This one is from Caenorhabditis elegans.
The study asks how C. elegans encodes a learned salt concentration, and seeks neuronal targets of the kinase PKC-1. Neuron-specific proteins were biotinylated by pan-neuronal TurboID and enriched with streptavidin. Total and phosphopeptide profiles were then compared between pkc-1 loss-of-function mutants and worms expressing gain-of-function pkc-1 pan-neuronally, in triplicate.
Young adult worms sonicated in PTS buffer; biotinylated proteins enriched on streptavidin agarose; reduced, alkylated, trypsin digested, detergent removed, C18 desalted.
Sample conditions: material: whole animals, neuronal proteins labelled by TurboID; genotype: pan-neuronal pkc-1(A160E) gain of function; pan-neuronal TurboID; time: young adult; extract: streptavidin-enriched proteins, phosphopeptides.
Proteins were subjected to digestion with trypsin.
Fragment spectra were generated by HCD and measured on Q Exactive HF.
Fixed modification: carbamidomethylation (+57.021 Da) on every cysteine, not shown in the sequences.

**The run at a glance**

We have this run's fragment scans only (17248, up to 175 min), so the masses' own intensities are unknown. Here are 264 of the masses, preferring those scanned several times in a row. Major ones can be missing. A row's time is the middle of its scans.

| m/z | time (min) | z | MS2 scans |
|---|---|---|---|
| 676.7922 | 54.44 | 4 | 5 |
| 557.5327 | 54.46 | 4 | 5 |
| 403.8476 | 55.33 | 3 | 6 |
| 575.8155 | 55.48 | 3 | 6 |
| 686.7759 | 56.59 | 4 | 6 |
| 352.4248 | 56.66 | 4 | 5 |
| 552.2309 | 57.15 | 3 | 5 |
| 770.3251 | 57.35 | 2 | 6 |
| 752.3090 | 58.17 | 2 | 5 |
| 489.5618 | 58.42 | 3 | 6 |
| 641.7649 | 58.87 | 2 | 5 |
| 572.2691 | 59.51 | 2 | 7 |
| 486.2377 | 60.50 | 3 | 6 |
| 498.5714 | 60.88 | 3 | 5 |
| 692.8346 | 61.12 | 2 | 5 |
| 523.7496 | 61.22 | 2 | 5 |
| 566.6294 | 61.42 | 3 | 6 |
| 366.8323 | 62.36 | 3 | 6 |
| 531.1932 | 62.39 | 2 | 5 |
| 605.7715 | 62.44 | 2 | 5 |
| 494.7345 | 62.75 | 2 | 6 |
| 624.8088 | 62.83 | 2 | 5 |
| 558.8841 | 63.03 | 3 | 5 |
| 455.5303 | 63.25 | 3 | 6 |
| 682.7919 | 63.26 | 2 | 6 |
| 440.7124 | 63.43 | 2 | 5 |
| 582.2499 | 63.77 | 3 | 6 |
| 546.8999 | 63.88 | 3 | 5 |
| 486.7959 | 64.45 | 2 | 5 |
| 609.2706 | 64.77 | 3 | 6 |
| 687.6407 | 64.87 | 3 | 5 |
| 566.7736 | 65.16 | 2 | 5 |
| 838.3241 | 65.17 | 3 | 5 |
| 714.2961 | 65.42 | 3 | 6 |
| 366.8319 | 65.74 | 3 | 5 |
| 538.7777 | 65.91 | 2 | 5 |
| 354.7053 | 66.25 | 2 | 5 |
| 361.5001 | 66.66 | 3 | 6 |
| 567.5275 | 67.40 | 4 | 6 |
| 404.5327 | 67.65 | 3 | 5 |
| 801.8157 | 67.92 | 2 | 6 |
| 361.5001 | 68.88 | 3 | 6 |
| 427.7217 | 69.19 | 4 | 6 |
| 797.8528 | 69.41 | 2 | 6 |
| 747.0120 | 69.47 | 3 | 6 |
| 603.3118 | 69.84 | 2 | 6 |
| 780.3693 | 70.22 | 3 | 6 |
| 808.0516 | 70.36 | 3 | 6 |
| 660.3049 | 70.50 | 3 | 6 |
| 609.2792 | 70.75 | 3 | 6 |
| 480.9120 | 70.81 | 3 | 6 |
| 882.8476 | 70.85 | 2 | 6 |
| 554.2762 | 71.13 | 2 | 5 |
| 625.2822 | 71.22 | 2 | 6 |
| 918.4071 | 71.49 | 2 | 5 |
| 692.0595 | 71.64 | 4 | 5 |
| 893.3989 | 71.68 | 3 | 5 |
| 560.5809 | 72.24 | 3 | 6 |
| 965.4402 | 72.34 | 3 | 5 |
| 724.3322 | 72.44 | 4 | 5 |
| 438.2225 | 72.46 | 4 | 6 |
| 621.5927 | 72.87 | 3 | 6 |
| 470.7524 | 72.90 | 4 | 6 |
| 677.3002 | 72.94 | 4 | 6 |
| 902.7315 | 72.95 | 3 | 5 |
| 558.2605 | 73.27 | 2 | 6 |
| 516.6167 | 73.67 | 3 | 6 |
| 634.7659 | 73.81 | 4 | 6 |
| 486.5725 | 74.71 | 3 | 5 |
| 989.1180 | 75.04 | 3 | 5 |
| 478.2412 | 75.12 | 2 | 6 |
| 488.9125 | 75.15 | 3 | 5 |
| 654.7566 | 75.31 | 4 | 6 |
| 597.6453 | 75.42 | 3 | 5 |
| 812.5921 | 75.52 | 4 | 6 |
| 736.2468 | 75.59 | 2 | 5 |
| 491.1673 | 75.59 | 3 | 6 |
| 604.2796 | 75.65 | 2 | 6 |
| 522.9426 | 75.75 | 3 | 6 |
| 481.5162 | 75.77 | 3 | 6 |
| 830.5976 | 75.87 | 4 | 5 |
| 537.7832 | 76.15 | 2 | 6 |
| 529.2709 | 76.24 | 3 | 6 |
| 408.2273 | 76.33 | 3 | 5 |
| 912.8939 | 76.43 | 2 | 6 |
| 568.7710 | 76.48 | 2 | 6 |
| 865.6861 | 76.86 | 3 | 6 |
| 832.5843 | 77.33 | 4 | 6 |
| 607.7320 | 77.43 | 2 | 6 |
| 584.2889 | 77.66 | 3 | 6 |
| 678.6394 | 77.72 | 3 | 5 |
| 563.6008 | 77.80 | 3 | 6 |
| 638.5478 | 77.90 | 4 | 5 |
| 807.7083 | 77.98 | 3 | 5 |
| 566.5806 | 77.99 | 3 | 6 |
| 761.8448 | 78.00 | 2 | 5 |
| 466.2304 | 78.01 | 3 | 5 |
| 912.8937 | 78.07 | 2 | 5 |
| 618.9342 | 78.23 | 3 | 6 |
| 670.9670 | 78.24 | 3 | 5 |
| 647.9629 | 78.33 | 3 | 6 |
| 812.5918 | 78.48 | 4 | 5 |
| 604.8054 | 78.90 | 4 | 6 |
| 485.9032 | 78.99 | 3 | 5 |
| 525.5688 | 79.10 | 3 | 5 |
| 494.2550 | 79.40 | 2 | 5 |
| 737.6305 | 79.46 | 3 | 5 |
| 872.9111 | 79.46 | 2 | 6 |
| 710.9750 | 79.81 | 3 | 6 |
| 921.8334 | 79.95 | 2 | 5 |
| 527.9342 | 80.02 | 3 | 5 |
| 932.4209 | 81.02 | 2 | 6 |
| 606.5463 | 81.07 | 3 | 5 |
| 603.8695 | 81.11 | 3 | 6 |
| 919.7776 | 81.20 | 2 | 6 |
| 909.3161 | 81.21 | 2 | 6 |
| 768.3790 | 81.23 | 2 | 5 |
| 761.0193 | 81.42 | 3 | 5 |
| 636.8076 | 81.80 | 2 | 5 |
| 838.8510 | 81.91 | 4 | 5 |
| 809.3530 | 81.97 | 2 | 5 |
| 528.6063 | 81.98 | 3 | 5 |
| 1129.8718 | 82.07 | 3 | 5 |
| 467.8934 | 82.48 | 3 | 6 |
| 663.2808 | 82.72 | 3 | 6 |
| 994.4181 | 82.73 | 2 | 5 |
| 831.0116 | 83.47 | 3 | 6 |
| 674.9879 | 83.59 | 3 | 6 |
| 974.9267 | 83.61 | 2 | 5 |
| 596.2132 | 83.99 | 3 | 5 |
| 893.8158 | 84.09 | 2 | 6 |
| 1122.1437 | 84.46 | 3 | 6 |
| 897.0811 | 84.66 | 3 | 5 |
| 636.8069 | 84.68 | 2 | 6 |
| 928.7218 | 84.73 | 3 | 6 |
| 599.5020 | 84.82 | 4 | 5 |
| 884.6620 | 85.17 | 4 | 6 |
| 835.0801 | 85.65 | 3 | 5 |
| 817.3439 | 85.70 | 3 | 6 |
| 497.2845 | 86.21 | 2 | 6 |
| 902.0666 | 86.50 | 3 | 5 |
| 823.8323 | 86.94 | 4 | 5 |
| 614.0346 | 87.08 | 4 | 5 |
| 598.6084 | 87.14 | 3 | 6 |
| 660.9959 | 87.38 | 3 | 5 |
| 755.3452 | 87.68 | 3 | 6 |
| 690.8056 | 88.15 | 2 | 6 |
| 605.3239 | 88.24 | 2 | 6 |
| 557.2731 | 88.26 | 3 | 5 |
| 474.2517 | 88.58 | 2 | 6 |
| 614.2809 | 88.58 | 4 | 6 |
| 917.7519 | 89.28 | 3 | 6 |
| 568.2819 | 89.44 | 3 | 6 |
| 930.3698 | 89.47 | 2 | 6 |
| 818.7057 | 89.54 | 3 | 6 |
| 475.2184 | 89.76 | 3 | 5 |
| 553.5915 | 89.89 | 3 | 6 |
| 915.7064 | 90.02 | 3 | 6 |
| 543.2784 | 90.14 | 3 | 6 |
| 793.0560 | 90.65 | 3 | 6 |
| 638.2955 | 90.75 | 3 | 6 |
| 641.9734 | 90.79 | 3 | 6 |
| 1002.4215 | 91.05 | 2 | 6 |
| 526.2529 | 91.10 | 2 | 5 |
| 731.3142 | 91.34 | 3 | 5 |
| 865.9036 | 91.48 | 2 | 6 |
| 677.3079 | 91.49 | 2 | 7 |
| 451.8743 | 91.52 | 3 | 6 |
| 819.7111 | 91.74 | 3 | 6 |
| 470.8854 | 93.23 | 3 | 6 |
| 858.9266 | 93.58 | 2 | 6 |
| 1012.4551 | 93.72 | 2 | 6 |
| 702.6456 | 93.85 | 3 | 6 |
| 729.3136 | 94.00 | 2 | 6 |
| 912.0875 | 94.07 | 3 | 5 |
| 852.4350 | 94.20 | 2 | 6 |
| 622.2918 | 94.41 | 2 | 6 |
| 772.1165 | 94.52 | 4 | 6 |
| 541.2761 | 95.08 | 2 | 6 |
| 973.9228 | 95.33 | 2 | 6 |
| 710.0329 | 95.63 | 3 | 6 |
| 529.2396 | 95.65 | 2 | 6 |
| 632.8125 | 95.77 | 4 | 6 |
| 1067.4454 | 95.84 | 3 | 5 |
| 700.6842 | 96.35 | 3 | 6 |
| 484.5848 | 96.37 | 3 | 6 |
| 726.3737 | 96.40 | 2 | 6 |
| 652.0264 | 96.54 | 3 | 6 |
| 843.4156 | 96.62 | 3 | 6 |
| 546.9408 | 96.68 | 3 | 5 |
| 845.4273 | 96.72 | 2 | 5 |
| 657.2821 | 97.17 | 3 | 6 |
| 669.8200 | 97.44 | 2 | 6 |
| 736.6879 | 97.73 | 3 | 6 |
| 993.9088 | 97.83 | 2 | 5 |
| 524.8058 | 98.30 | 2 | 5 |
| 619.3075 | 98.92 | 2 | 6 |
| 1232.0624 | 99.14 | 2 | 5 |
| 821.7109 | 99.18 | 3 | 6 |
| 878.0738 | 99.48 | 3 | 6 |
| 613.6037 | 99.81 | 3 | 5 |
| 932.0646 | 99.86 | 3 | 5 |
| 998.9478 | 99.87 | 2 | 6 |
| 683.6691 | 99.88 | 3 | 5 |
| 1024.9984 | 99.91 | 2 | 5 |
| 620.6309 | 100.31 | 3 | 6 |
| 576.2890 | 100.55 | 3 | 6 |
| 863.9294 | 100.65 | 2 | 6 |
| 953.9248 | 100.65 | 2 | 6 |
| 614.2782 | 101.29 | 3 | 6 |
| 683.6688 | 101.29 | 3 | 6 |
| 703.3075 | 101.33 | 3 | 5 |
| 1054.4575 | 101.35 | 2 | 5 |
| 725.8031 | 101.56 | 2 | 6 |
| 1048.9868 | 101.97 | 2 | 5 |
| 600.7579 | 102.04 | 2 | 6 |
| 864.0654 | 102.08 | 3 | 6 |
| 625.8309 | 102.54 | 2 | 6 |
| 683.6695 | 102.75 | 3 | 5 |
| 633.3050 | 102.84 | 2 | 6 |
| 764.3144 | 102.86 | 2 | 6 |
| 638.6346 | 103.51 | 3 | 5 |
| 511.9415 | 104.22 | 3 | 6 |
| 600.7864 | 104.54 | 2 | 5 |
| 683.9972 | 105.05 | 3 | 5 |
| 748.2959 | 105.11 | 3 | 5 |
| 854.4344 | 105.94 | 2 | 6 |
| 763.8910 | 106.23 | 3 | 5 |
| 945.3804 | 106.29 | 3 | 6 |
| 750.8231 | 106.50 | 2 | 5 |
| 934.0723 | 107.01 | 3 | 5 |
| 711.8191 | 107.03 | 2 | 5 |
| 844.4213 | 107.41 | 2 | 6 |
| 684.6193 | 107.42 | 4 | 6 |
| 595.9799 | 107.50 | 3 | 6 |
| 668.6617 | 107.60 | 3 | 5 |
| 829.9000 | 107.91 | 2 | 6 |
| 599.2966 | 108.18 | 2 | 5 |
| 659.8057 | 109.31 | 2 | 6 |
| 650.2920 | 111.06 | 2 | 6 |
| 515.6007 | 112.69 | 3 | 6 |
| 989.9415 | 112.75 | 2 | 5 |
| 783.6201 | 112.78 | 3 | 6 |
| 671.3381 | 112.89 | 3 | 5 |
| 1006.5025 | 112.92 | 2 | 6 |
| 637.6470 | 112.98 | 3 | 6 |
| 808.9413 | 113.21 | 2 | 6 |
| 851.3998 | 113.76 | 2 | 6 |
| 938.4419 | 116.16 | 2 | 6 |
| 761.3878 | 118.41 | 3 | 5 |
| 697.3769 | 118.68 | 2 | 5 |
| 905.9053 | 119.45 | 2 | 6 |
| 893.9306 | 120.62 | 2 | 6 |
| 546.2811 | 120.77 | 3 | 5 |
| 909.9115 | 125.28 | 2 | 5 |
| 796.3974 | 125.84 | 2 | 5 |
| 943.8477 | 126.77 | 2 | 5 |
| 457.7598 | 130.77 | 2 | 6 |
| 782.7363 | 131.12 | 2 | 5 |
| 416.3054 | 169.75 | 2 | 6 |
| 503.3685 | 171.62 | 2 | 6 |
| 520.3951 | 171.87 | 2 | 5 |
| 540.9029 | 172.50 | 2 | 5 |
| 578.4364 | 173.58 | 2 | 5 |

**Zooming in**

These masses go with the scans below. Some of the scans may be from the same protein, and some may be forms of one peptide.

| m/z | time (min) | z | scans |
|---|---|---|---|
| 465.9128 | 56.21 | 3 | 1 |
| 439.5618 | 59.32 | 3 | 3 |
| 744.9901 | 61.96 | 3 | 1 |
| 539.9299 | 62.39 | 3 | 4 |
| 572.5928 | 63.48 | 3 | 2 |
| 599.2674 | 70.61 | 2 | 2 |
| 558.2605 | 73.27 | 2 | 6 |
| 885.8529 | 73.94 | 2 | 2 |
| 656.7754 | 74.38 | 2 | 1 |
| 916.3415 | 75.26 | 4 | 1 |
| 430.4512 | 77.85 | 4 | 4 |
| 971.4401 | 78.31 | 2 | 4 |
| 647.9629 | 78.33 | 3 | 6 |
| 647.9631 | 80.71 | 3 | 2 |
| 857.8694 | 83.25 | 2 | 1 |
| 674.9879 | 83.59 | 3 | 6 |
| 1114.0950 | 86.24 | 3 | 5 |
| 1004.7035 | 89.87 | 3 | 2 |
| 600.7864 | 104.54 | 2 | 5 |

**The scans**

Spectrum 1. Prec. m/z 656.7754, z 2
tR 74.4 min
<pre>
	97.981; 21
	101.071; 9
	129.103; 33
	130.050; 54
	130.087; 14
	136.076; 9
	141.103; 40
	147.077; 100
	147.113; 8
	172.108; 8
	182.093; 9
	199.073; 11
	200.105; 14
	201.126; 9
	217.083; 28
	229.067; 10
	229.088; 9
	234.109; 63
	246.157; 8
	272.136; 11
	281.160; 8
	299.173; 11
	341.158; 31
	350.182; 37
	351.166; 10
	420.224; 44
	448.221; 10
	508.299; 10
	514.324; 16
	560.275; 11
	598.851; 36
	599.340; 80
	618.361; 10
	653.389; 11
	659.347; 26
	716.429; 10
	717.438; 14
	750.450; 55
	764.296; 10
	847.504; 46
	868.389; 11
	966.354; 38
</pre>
Ranking: {"RDS[+79.9663]PLDSDLSQ": 0.90, "RDSPLDS[+79.9663]DLSQ": 0.10}
The peaks do not settle the modification site.
Protein: Isoform c of Probable 3',5'-cyclic phosphodiesterase pde-3 (pde-3, Q8I0P7-4) (or a close relative)
Matched peaks (best match):
- 101.071: immonium Q
- 130.050: y1-17
- 147.077: y1
- 217.083: y2-17
- 234.109: y2
- 272.136: b2
- 341.158: b3-98
- 764.296: b6
- 868.389: b8-98
- 966.354: b8

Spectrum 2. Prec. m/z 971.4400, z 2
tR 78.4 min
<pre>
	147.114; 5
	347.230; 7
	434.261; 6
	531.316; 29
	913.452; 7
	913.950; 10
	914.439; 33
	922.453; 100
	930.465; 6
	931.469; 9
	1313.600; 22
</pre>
Ranking: {"ARLESQNDGCLS[+79.9663]PSSLK": 0.90}
Protein: AMP deaminase (ampd-1, A0A2C9C377)
Matched peaks:
- 147.114: y1
- 347.230: y3
- 434.261: y4
- 531.316: y5
- 914.439: b8
- 922.453: precursor-98^2+
- 930.465: y9-98
- 1313.600: b12-98

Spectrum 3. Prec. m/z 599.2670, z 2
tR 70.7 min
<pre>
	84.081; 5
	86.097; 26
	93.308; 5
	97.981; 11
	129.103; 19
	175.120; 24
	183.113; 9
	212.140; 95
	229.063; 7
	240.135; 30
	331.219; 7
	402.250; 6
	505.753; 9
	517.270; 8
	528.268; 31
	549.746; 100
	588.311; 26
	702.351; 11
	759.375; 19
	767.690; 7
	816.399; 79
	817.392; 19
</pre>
Ranking: {"TS[+79.9663]LGGNADNLR": 0.55, "T[+79.9663]SLGGNADNLR": 0.40}
The peaks do not settle the modification site.
Protein: Gamma-tubulin interacting protein 2 (gip-2, G5EF84)
Matched peaks (best match):
- 86.097: immonium L/I
- 175.120: y1
- 402.250: y3
- 517.270: y4
- 588.311: y5
- 702.351: y6
- 759.375: y7
- 816.399: y8

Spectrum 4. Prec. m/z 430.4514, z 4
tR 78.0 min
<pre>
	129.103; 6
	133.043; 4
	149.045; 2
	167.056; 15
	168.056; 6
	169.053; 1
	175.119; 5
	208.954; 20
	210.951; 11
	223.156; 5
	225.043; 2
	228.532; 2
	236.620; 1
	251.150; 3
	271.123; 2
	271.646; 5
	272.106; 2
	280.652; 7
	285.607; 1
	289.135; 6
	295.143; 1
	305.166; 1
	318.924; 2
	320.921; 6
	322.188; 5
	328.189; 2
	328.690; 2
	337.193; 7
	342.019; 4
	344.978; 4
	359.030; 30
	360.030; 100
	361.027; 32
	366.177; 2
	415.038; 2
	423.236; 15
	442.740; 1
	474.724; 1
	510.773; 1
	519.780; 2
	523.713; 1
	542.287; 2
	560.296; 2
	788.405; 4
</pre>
Ranking: {"CKS[+79.9663]PQHIDLHTFR": 0.98}
Protein: AMP deaminase (ampd-1, A0A2C9C377)
Matched peaks:
- 133.043: a1
- 175.119: y1
- 271.123: b2-18
- 271.646: y4-18^2+
- 272.106: b2-17
- 280.652: y4^2+
- 289.135: b2
- 305.166: y2-17
- 322.188: y2
- 328.189: y5-18^2+
- 337.193: y5^2+
- 366.177: int HID
- 423.236: y3
- 442.740: y7-17^2+
- 474.724: b8-98^2+
- 510.773: y8-18^2+
- 519.780: y8^2+
- 523.713: b8^2+
- 542.287: y4-18
- 560.296: y4
- 788.405: y6

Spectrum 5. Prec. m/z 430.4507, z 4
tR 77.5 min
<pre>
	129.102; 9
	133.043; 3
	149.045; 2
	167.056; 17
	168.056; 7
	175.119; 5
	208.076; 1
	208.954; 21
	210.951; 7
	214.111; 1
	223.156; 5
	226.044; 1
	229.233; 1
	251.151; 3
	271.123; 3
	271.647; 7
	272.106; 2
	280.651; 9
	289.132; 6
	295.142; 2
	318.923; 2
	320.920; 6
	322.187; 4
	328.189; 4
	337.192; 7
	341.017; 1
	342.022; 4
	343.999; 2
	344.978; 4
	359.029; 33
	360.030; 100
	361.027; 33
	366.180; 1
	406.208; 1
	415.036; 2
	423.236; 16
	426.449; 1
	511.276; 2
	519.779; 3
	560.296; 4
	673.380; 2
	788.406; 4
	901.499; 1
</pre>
The same precursor as scan 4. Recurring here: scan 4's y1, y2, y3, y4, y4^2+, y5^2+, y6 and y8^2+.
Ranking: {"CKS[+79.9663]PQHIDLHTFR": 0.99}
Protein: AMP deaminase (ampd-1, A0A2C9C377)
Matched peaks:
- 133.043: a1
- 175.119: y1
- 271.123: b2-18
- 271.647: y4-18^2+
- 272.106: b2-17
- 280.651: y4^2+
- 289.132: b2
- 322.187: y2
- 328.189: y5-18^2+
- 337.192: y5^2+
- 366.180: int HID
- 406.208: y3-17
- 423.236: y3
- 519.779: y8^2+
- 560.296: y4
- 673.380: y5
- 788.406: y6
- 901.499: y7

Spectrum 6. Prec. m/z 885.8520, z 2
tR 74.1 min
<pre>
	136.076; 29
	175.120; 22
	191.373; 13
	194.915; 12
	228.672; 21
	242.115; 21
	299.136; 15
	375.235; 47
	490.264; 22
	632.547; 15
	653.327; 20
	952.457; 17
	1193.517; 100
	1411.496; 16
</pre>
Ranking: {"GTTGYGS[+79.9663]DNNAYDTVR": 0.85, "another sequence or form": 0.15}
Protein: Fibronectin type-III domain-containing protein (let-805, Q9UB28)
Matched peaks:
- 136.076: immonium Y
- 175.120: y1
- 242.115: b3-18
- 299.136: b4-18
- 375.235: y3
- 490.264: y4
- 653.327: y5
- 952.457: y8
- 1193.517: y11-98

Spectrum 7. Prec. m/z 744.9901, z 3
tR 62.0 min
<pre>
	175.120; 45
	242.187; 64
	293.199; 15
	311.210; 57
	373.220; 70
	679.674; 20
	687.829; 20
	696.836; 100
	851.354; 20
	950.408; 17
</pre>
Ranking: {"KLS[+79.9663]PTEDVKNGNENSS[+79.9663]PTR": 0.75, "KLS[+79.9663]PTEDVKNGNENS[+79.9663]SPTR": 0.10, "another sequence or form": 0.15}
The peaks do not settle the modification site.
Protein: Kinesin motor domain-containing protein (klp-4, Q8MQ20)
Matched peaks (best match):
- 175.120: y1
- 242.187: b2
- 311.210: b3-98
- 373.220: y3
- 851.354: b7

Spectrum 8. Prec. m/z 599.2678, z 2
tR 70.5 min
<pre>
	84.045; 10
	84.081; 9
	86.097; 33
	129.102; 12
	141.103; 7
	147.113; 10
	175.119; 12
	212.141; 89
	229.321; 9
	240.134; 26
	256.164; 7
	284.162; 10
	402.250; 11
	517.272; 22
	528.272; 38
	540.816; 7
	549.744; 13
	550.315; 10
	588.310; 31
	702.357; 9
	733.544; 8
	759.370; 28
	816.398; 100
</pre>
Ranking: {"TS[+79.9663]LGGNADNLR": 0.50, "T[+79.9663]SLGGNADNLR": 0.50}
The peaks do not settle the modification site.
Protein: Gamma-tubulin interacting protein 2 (gip-2, G5EF84)
Matched peaks (best match):
- 86.097: immonium L/I
- 175.119: y1
- 284.162: b3-98
- 402.250: y3
- 517.272: y4
- 588.310: y5
- 702.357: y6
- 759.370: y7
- 816.398: y8

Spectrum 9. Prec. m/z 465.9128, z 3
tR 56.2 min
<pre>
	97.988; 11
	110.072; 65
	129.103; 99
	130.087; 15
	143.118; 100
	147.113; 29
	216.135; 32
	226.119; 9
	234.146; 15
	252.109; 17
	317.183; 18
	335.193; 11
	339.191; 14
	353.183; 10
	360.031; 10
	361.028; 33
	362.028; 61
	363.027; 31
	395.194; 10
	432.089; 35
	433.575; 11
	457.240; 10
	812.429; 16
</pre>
Ranking: no peptide assigned

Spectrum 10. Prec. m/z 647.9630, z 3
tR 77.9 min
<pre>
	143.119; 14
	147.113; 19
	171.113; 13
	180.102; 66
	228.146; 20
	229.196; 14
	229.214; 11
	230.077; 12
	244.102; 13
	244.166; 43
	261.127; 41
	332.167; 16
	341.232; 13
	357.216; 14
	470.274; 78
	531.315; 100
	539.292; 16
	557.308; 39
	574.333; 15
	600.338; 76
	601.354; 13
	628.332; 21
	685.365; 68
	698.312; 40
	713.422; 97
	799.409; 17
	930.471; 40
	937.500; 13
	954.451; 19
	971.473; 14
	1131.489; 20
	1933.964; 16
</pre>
Ranking: {"ARLESQNDGCLS[+79.9663]PSSLK": 0.95}
Protein: AMP deaminase (ampd-1, A0A2C9C377)
Matched peaks:
- 147.113: y1
- 228.146: b2
- 230.077: int ND
- 341.232: b3
- 357.216: y7-98^2+
- 470.274: b4
- 531.315: y5
- 539.292: b5-18
- 557.308: b5
- 600.338: y6-98
- 685.365: b6
- 698.312: y6
- 713.422: y7-98
- 799.409: b7
- 930.471: y9-98
- 971.473: b9
- 1131.489: b10

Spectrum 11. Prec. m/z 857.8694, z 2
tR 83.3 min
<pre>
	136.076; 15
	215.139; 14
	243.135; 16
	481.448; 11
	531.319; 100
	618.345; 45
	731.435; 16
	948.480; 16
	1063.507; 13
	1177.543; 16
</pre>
Ranking: {"LES[+79.9663]QNDGCLSPSSLK": 0.99}
Protein: AMP deaminase (ampd-1, A0A2C9C377)
Matched peaks:
- 215.139: a2
- 243.135: b2
- 531.319: y5
- 618.345: y6
- 731.435: y7
- 948.480: y9
- 1063.507: y10
- 1177.543: y11

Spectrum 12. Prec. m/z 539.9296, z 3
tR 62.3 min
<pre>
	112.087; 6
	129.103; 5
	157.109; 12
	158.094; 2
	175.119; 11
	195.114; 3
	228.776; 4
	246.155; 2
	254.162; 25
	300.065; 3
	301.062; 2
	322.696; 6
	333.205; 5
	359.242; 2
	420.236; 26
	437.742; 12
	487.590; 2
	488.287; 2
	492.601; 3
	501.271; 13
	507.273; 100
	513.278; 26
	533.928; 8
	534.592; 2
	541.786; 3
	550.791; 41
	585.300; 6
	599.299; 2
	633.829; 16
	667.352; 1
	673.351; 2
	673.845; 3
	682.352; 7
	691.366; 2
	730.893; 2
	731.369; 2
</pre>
Ranking: {"RPPS[+79.9663]PETEREIAR": 0.99}
Protein: MAD (Yeast Mitosis arrest DeFicient) related (mdf-1, G5EFM0)
Matched peaks:
- 112.087: immonium R-17
- 157.109: y1-18
- 158.094: y1-17
- 175.119: y1
- 195.114: int PP
- 246.155: y2
- 254.162: b2
- 322.696: y5^2+
- 333.205: b3-18
- 359.242: y3
- 420.236: b4-98
- 437.742: y7^2+
- 488.287: y4
- 507.273: precursor-98^3+
- 533.928: precursor-18^3+
- 541.786: y9-18^2+
- 550.791: y9^2+
- 585.300: y10-98^2+
- 633.829: y11-98^2+
- 673.351: b12-98^2+
- 682.352: y12-98^2+

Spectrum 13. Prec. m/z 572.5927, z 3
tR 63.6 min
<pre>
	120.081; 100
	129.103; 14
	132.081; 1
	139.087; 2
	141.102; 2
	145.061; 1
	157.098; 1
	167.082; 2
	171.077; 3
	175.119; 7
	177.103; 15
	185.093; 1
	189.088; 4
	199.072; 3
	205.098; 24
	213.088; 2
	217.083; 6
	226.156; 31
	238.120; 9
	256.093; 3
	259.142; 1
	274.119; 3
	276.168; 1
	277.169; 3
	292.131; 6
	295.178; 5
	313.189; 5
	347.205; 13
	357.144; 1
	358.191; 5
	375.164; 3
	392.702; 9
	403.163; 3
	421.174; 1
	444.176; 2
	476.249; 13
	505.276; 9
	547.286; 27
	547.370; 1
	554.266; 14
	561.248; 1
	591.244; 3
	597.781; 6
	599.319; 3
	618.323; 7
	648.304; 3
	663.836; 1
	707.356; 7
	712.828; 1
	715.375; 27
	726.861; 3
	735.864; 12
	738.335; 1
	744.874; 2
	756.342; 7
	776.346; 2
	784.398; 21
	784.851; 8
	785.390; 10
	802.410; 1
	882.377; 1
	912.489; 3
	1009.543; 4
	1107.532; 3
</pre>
Ranking: {"FGSETSPKS[+79.9663]PAAEATR": 0.99}
Protein: RanBD1 domain-containing protein (glel-1, Q9XW62)
Matched peaks:
- 120.081: immonium F
- 145.061: int GS
- 157.098: int SP-28
- 167.082: int SP-18
- 171.077: int TS-18
- 175.119: y1
- 177.103: a2
- 185.093: int SP
- 189.088: int TS
- 199.072: int SE-18
- 205.098: b2
- 217.083: int SE
- 226.156: int PK
- 259.142: y2-17
- 274.119: b3-18
- 276.168: y2
- 292.131: b3
- 295.178: int SPK-18
- 313.189: int SPK
- 347.205: y3
- 358.191: y7^2+
- 392.702: y8-98^2+
- 403.163: b4-18
- 421.174: b4
- 476.249: y4
- 505.276: y10-98^2+
- 547.286: y5
- 554.266: y10^2+
- 561.248: int PKS[+79.9663]PA
- 591.244: b6-18
- 597.781: y11^2+
- 599.319: y12-98^2+
- 618.323: y6
- 648.304: y12^2+
- 663.836: y13-98^2+
- 707.356: y14-98^2+
- 712.828: y13^2+
- 715.375: y7
- 735.864: y15-98^2+
- 756.342: y14^2+
- 776.346: y15-17^2+
- 784.398: y8-98
- 784.851: y15^2+
- 882.377: y8
- 912.489: y9-98
- 1009.543: y10-98
- 1107.532: y10

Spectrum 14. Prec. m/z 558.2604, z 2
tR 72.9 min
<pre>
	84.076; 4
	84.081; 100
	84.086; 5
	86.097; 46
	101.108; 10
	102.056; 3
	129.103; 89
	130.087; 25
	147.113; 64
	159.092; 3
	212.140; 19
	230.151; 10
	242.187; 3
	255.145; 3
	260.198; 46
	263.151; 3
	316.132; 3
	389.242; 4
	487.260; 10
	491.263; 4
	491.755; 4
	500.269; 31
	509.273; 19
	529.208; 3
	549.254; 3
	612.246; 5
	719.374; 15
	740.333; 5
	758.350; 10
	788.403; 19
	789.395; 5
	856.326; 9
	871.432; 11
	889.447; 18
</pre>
Ranking: {"KTS[+79.9663]GSWEIK": 0.95}
Protein: Alpha,alpha-trehalose-phosphate synthase [UDP-forming] 1 (tps-1, Q7YZT6)
Matched peaks:
- 84.081: immonium K-17
- 86.097: immonium L/I
- 101.108: a1
- 102.056: immonium E
- 129.103: y1-18
- 130.087: y1-17
- 147.113: y1
- 159.092: immonium W
- 212.140: b2-18
- 230.151: b2
- 242.187: y2-18
- 260.198: y2
- 316.132: int WE
- 389.242: y3
- 509.273: precursor-98^2+
- 549.254: precursor-18^2+
- 719.374: y6
- 758.350: b7-98
- 788.403: y7-98
- 856.326: b7
- 871.432: b8-98
- 889.447: y8-98

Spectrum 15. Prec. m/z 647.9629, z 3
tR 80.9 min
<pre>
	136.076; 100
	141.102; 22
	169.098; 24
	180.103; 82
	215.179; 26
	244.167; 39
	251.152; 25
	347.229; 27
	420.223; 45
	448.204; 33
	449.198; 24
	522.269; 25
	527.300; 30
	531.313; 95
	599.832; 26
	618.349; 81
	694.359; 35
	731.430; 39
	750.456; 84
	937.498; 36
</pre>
Against scan 11, this peptide measures about 227.14 Da heavier. The peaks in common include scan 11's y5, y6 and y7.
Ranking: {"ARLES[+79.9663]QNDGCLSPSSLK": 0.90}
Protein: AMP deaminase (ampd-1, A0A2C9C377)
Matched peaks:
- 347.229: y3
- 531.313: y5
- 618.349: y6
- 731.430: y7

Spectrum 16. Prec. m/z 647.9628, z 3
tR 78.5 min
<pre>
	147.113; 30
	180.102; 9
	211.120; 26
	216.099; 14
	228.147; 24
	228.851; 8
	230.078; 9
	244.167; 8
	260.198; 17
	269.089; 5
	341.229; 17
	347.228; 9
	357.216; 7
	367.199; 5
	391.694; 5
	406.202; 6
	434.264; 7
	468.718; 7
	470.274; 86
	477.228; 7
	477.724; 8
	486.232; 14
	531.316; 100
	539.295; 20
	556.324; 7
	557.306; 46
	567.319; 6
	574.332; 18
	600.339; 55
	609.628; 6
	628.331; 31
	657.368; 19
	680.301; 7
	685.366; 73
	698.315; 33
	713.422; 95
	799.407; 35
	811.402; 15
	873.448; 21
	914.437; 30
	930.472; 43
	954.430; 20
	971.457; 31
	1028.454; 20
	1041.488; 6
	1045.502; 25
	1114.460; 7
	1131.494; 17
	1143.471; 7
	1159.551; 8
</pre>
Same precursor as scan 10. The peaks in common include scan 10's b5, b6, b7, b9, b10, y1, y5 and y6.
Ranking: {"ARLESQNDGCLS[+79.9663]PSSLK": 0.99}
Protein: AMP deaminase (ampd-1, A0A2C9C377)
Matched peaks:
- 147.113: y1
- 211.120: b2-17
- 216.099: int SQ
- 228.147: b2
- 230.078: int ND
- 260.198: y2
- 341.229: b3
- 347.228: y3
- 357.216: y7-98^2+
- 391.694: b7-17^2+
- 406.202: y7^2+
- 434.264: y4
- 470.274: b4
- 477.228: b9-18^2+
- 477.724: b9-17^2+
- 486.232: b9^2+
- 531.316: y5
- 539.295: b5-18
- 557.306: b5
- 600.339: y6-98
- 657.368: a6
- 680.301: y6-18
- 685.366: b6
- 698.315: y6
- 713.422: y7-98
- 799.407: b7
- 811.402: y7
- 873.448: y8-98
- 914.437: b8
- 930.472: y9-98
- 954.430: b9-17
- 971.457: b9
- 1028.454: y9
- 1045.502: y10-98
- 1114.460: b10-17
- 1131.494: b10
- 1143.471: y10
- 1159.551: y11-98

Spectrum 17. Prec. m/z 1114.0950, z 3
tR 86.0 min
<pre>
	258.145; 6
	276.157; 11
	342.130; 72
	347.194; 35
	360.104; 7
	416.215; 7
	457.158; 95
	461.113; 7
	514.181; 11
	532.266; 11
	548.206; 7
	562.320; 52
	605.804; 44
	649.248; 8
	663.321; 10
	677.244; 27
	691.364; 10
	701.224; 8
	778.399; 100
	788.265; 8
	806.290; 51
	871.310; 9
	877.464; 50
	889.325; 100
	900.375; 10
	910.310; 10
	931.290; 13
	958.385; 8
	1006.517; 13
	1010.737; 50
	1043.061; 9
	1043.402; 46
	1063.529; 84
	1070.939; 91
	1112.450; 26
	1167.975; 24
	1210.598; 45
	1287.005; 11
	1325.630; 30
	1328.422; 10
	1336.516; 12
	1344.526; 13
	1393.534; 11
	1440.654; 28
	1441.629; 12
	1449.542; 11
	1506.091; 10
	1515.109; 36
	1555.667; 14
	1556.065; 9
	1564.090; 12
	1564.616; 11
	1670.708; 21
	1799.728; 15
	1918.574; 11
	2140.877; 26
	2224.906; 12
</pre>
Ranking: {"VNPDEDGYET[+79.9663]PEDEDDDDFGEVSESKAEK": 0.99}
Protein: Eukaryotic translation initiation factor 3 subunit C (eif-3.C, O02328)
Matched peaks:
- 258.145: y2-18
- 276.157: y2
- 342.130: int PDE
- 347.194: y3
- 360.104: int DED
- 416.215: int ESKA
- 457.158: int PDED
- 461.113: int DDDD
- 514.181: int PDEDG
- 532.266: y10^2+
- 562.320: y5
- 605.804: y11^2+
- 663.321: y12^2+
- 677.244: int PDEDGY
- 691.364: y6
- 701.224: int PEDEDD
- 778.399: y7
- 877.464: y8
- 900.375: y16^2+
- 1006.517: y9
- 1043.061: y27^3+
- 1063.529: y10
- 1070.939: y19^2+
- 1112.450: y20-98^2+
- 1210.598: y11
- 1287.005: y23-98^2+
- 1325.630: y12
- 1344.526: y24-98^2+
- 1393.534: y24^2+
- 1440.654: y13
- 1449.542: y25-17^2+
- 1515.109: y27-98^2+
- 1555.667: y14
- 1564.090: y27^2+
- 1670.708: y15
- 1799.728: y16
- 2140.877: y19

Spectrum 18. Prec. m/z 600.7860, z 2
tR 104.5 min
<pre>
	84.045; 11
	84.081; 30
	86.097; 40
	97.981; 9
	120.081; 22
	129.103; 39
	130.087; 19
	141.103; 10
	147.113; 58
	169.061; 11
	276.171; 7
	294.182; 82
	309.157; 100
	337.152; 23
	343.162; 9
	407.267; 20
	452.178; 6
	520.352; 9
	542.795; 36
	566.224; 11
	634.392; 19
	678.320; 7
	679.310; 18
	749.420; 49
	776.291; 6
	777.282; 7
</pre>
Ranking: {"QGS[+79.9663]VDNLIFK": 0.99}
Protein: Isoform c of Probable 3',5'-cyclic phosphodiesterase pde-3 (pde-3, Q8I0P7-4)
Matched peaks:
- 84.045: immonium Q-17
- 84.081: immonium K-17
- 86.097: immonium L/I
- 120.081: immonium F
- 129.103: y1-18
- 130.087: y1-17
- 147.113: y1
- 169.061: b2-17
- 276.171: y2-18
- 294.182: y2
- 343.162: int DNL
- 407.267: y3
- 520.352: y4
- 634.392: y5
- 749.420: y6
- 777.282: b7-17

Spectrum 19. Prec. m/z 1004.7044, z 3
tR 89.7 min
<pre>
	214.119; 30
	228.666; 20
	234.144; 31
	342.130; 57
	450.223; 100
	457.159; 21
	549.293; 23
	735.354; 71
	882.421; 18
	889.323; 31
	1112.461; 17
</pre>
Against scan 17, the neutral mass is about 328.17 Da lighter. Shifted by that mass: scan 17's y5 to 234.144 (y2 here), y7 to 450.223 (y4 here), y8 to 549.293 (y5 here), y10 to 735.354 (y7 here), y11 to 882.421 (y8 here).
Ranking: {"VNPDEDGYET[+79.9663]PEDEDDDDFGEVSESK": 0.85, "VNPDEDGY[+79.9663]ETPEDEDDDDFGEVSESK": 0.05}
The peaks do not settle the modification site.
Protein: Eukaryotic translation initiation factor 3 subunit C (eif-3.C, O02328)
Matched peaks (best match):
- 214.119: b2
- 234.144: y2
- 342.130: int PDE
- 450.223: y4
- 457.159: int PDED
- 549.293: y5
- 735.354: y7
- 882.421: y8
- 1112.461: y10

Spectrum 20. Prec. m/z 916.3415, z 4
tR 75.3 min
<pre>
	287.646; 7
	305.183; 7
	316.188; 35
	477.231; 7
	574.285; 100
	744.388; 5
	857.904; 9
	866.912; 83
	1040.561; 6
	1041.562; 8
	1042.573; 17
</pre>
Ranking: {"EKDLDES[+79.9663]DDMTENEDHDEM[+15.9949]ANEDDGIPSNEK": 0.25, "EKDLDES[+79.9663]DDM[+15.9949]TENEDHDEMANEDDGIPSNEK": 0.20, "EKDLDESDDM[+15.9949]T[+79.9663]ENEDHDEMANEDDGIPSNEK": 0.10, "another sequence or form": 0.45}
The peaks do not settle the modification site.
Protein: Alpha,alpha-trehalose-phosphate synthase [UDP-forming] 1 (tps-1, Q7YZT6), if the peptide is right
Matched peaks (best match):
- 287.646: y5^2+
- 477.231: y4
- 574.285: y5
- 744.388: y7

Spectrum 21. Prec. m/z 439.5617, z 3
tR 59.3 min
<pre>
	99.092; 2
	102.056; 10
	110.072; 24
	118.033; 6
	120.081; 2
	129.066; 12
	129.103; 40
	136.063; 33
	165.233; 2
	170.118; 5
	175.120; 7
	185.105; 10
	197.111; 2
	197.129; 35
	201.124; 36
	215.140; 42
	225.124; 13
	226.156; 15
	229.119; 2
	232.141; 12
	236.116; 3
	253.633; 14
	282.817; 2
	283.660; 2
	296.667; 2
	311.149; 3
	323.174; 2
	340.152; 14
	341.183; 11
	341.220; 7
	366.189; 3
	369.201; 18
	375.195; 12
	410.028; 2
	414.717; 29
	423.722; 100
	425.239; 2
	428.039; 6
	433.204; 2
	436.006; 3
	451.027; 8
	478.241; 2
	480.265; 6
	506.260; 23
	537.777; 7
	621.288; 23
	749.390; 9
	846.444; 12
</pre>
Ranking: {"EIDIPKDHHGR": 0.99}
Protein: K Homology domain-containing protein (vgln-1, Q17832)
Matched peaks:
- 102.056: a1
- 110.072: immonium H
- 175.120: y1
- 185.105: y3^2+
- 201.124: int ID-28
- 215.140: a2
- 225.124: b2-18
- 226.156: int PK
- 229.119: int ID
- 232.141: y2
- 253.633: y4^2+
- 311.149: y5^2+
- 340.152: b3-18
- 341.183: int PKD
- 366.189: y6-18^2+
- 369.201: y3
- 375.195: y6^2+
- 414.717: y7-18^2+
- 423.722: y7^2+
- 478.241: int PKDH
- 480.265: y8^2+
- 506.260: y4
- 537.777: y9^2+
- 621.288: y5
- 749.390: y6
- 846.444: y7

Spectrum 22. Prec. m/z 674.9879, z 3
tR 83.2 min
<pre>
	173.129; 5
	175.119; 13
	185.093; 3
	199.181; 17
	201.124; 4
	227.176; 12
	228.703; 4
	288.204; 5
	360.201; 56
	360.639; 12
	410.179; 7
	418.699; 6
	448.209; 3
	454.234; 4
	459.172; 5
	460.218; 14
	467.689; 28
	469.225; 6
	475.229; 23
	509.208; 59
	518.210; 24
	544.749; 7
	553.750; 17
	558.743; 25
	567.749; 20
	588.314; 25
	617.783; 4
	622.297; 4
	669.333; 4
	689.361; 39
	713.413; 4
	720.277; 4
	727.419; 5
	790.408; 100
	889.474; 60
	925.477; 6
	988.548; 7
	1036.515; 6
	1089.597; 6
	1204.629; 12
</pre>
Ranking: {"KES[+79.9663]GTHVDTVVTTIDGQR": 0.60, "KESGT[+79.9663]HVDTVVTTIDGQR": 0.40}
The peaks do not settle the modification site.
Protein: Isoform c of Probable 3',5'-cyclic phosphodiesterase pde-3 (pde-3, Q8I0P7-4) (or a close relative)
Matched peaks (best match):
- 173.129: int TV-28
- 175.119: y1
- 201.124: int TV
- 360.201: y3
- 360.639: b6^2+
- 410.179: b7^2+
- 418.699: b8-98^2+
- 459.172: b8-17^2+
- 467.689: b8^2+
- 469.225: b9-98^2+
- 475.229: y4
- 509.208: b9-18^2+
- 518.210: b9^2+
- 558.743: b10-18^2+
- 567.749: b10^2+
- 588.314: y5
- 622.297: b6-98
- 669.333: b13-98^2+
- 689.361: y6
- 720.277: b6
- 790.408: y7
- 889.474: y8
- 988.548: y9
- 1036.515: b10-98
- 1089.597: y10
- 1204.629: y11

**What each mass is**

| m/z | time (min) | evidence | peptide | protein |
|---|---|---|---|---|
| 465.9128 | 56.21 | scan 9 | unlabelled | - |
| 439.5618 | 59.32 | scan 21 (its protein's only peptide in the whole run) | EIDIPKDHHGR | vgln-1 (rests on one peptide) |
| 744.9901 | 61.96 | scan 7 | KLS[+79.9663]PTEDVKNGNENSS[+79.9663]PTR (site uncertain) | klp-4 |
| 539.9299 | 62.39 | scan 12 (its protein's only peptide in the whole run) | RPPS[+79.9663]PETEREIAR | mdf-1 (rests on one peptide) |
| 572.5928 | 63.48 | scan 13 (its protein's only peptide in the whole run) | FGSETSPKS[+79.9663]PAAEATR | glel-1 (rests on one peptide) |
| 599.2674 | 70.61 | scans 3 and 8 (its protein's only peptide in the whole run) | TS[+79.9663]LGGNADNLR (site uncertain) | gip-2 (rests on one peptide) |
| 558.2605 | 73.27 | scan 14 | KTS[+79.9663]GSWEIK | tps-1 |
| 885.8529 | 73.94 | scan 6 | GTTGYGS[+79.9663]DNNAYDTVR | let-805 |
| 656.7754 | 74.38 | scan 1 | RDS[+79.9663]PLDSDLSQ (site uncertain) | pde-3 (or a close relative) |
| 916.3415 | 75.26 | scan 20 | EKDLDES[+79.9663]DDMTENEDHDEM[+15.9949]ANEDDGIPSNEK (only a guess) | tps-1, if the peptide is right |
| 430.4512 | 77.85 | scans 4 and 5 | CKS[+79.9663]PQHIDLHTFR | ampd-1 |
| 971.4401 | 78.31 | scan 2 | ARLESQNDGCLS[+79.9663]PSSLK | ampd-1 |
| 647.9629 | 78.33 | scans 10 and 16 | ARLESQNDGCLS[+79.9663]PSSLK | ampd-1 |
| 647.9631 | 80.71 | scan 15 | ARLES[+79.9663]QNDGCLSPSSLK | ampd-1 |
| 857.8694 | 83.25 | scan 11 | LES[+79.9663]QNDGCLSPSSLK | ampd-1 |
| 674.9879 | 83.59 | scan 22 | KES[+79.9663]GTHVDTVVTTIDGQR (site uncertain) | pde-3 (or a close relative) |
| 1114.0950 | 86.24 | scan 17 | VNPDEDGYET[+79.9663]PEDEDDDDFGEVSESKAEK | eif-3.C |
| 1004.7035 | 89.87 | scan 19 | VNPDEDGYET[+79.9663]PEDEDDDDFGEVSESK (site uncertain) | eif-3.C |
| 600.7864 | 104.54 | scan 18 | QGS[+79.9663]VDNLIFK | pde-3 |

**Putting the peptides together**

- Scans 1, 18 and 22: 3 peptides of Isoform c of Probable 3',5'-cyclic phosphodiesterase pde-3 (pde-3, Q8I0P7-4). These scans cover residues 46-55, 160-177 and 564-574 of its 589 residues. 2 of the peptides could also come from a close relative.
- Scans 2, 4, 5, 10, 11, 15 and 16: 3 peptides of AMP deaminase (ampd-1, A0A2C9C377). These scans cover residues 249-265 and 277-289 of its 948 residues.
- Scans 17 and 19: 2 peptides of Eukaryotic translation initiation factor 3 subunit C (eif-3.C, O02328). These scans cover residues 167-195 of its 898 residues.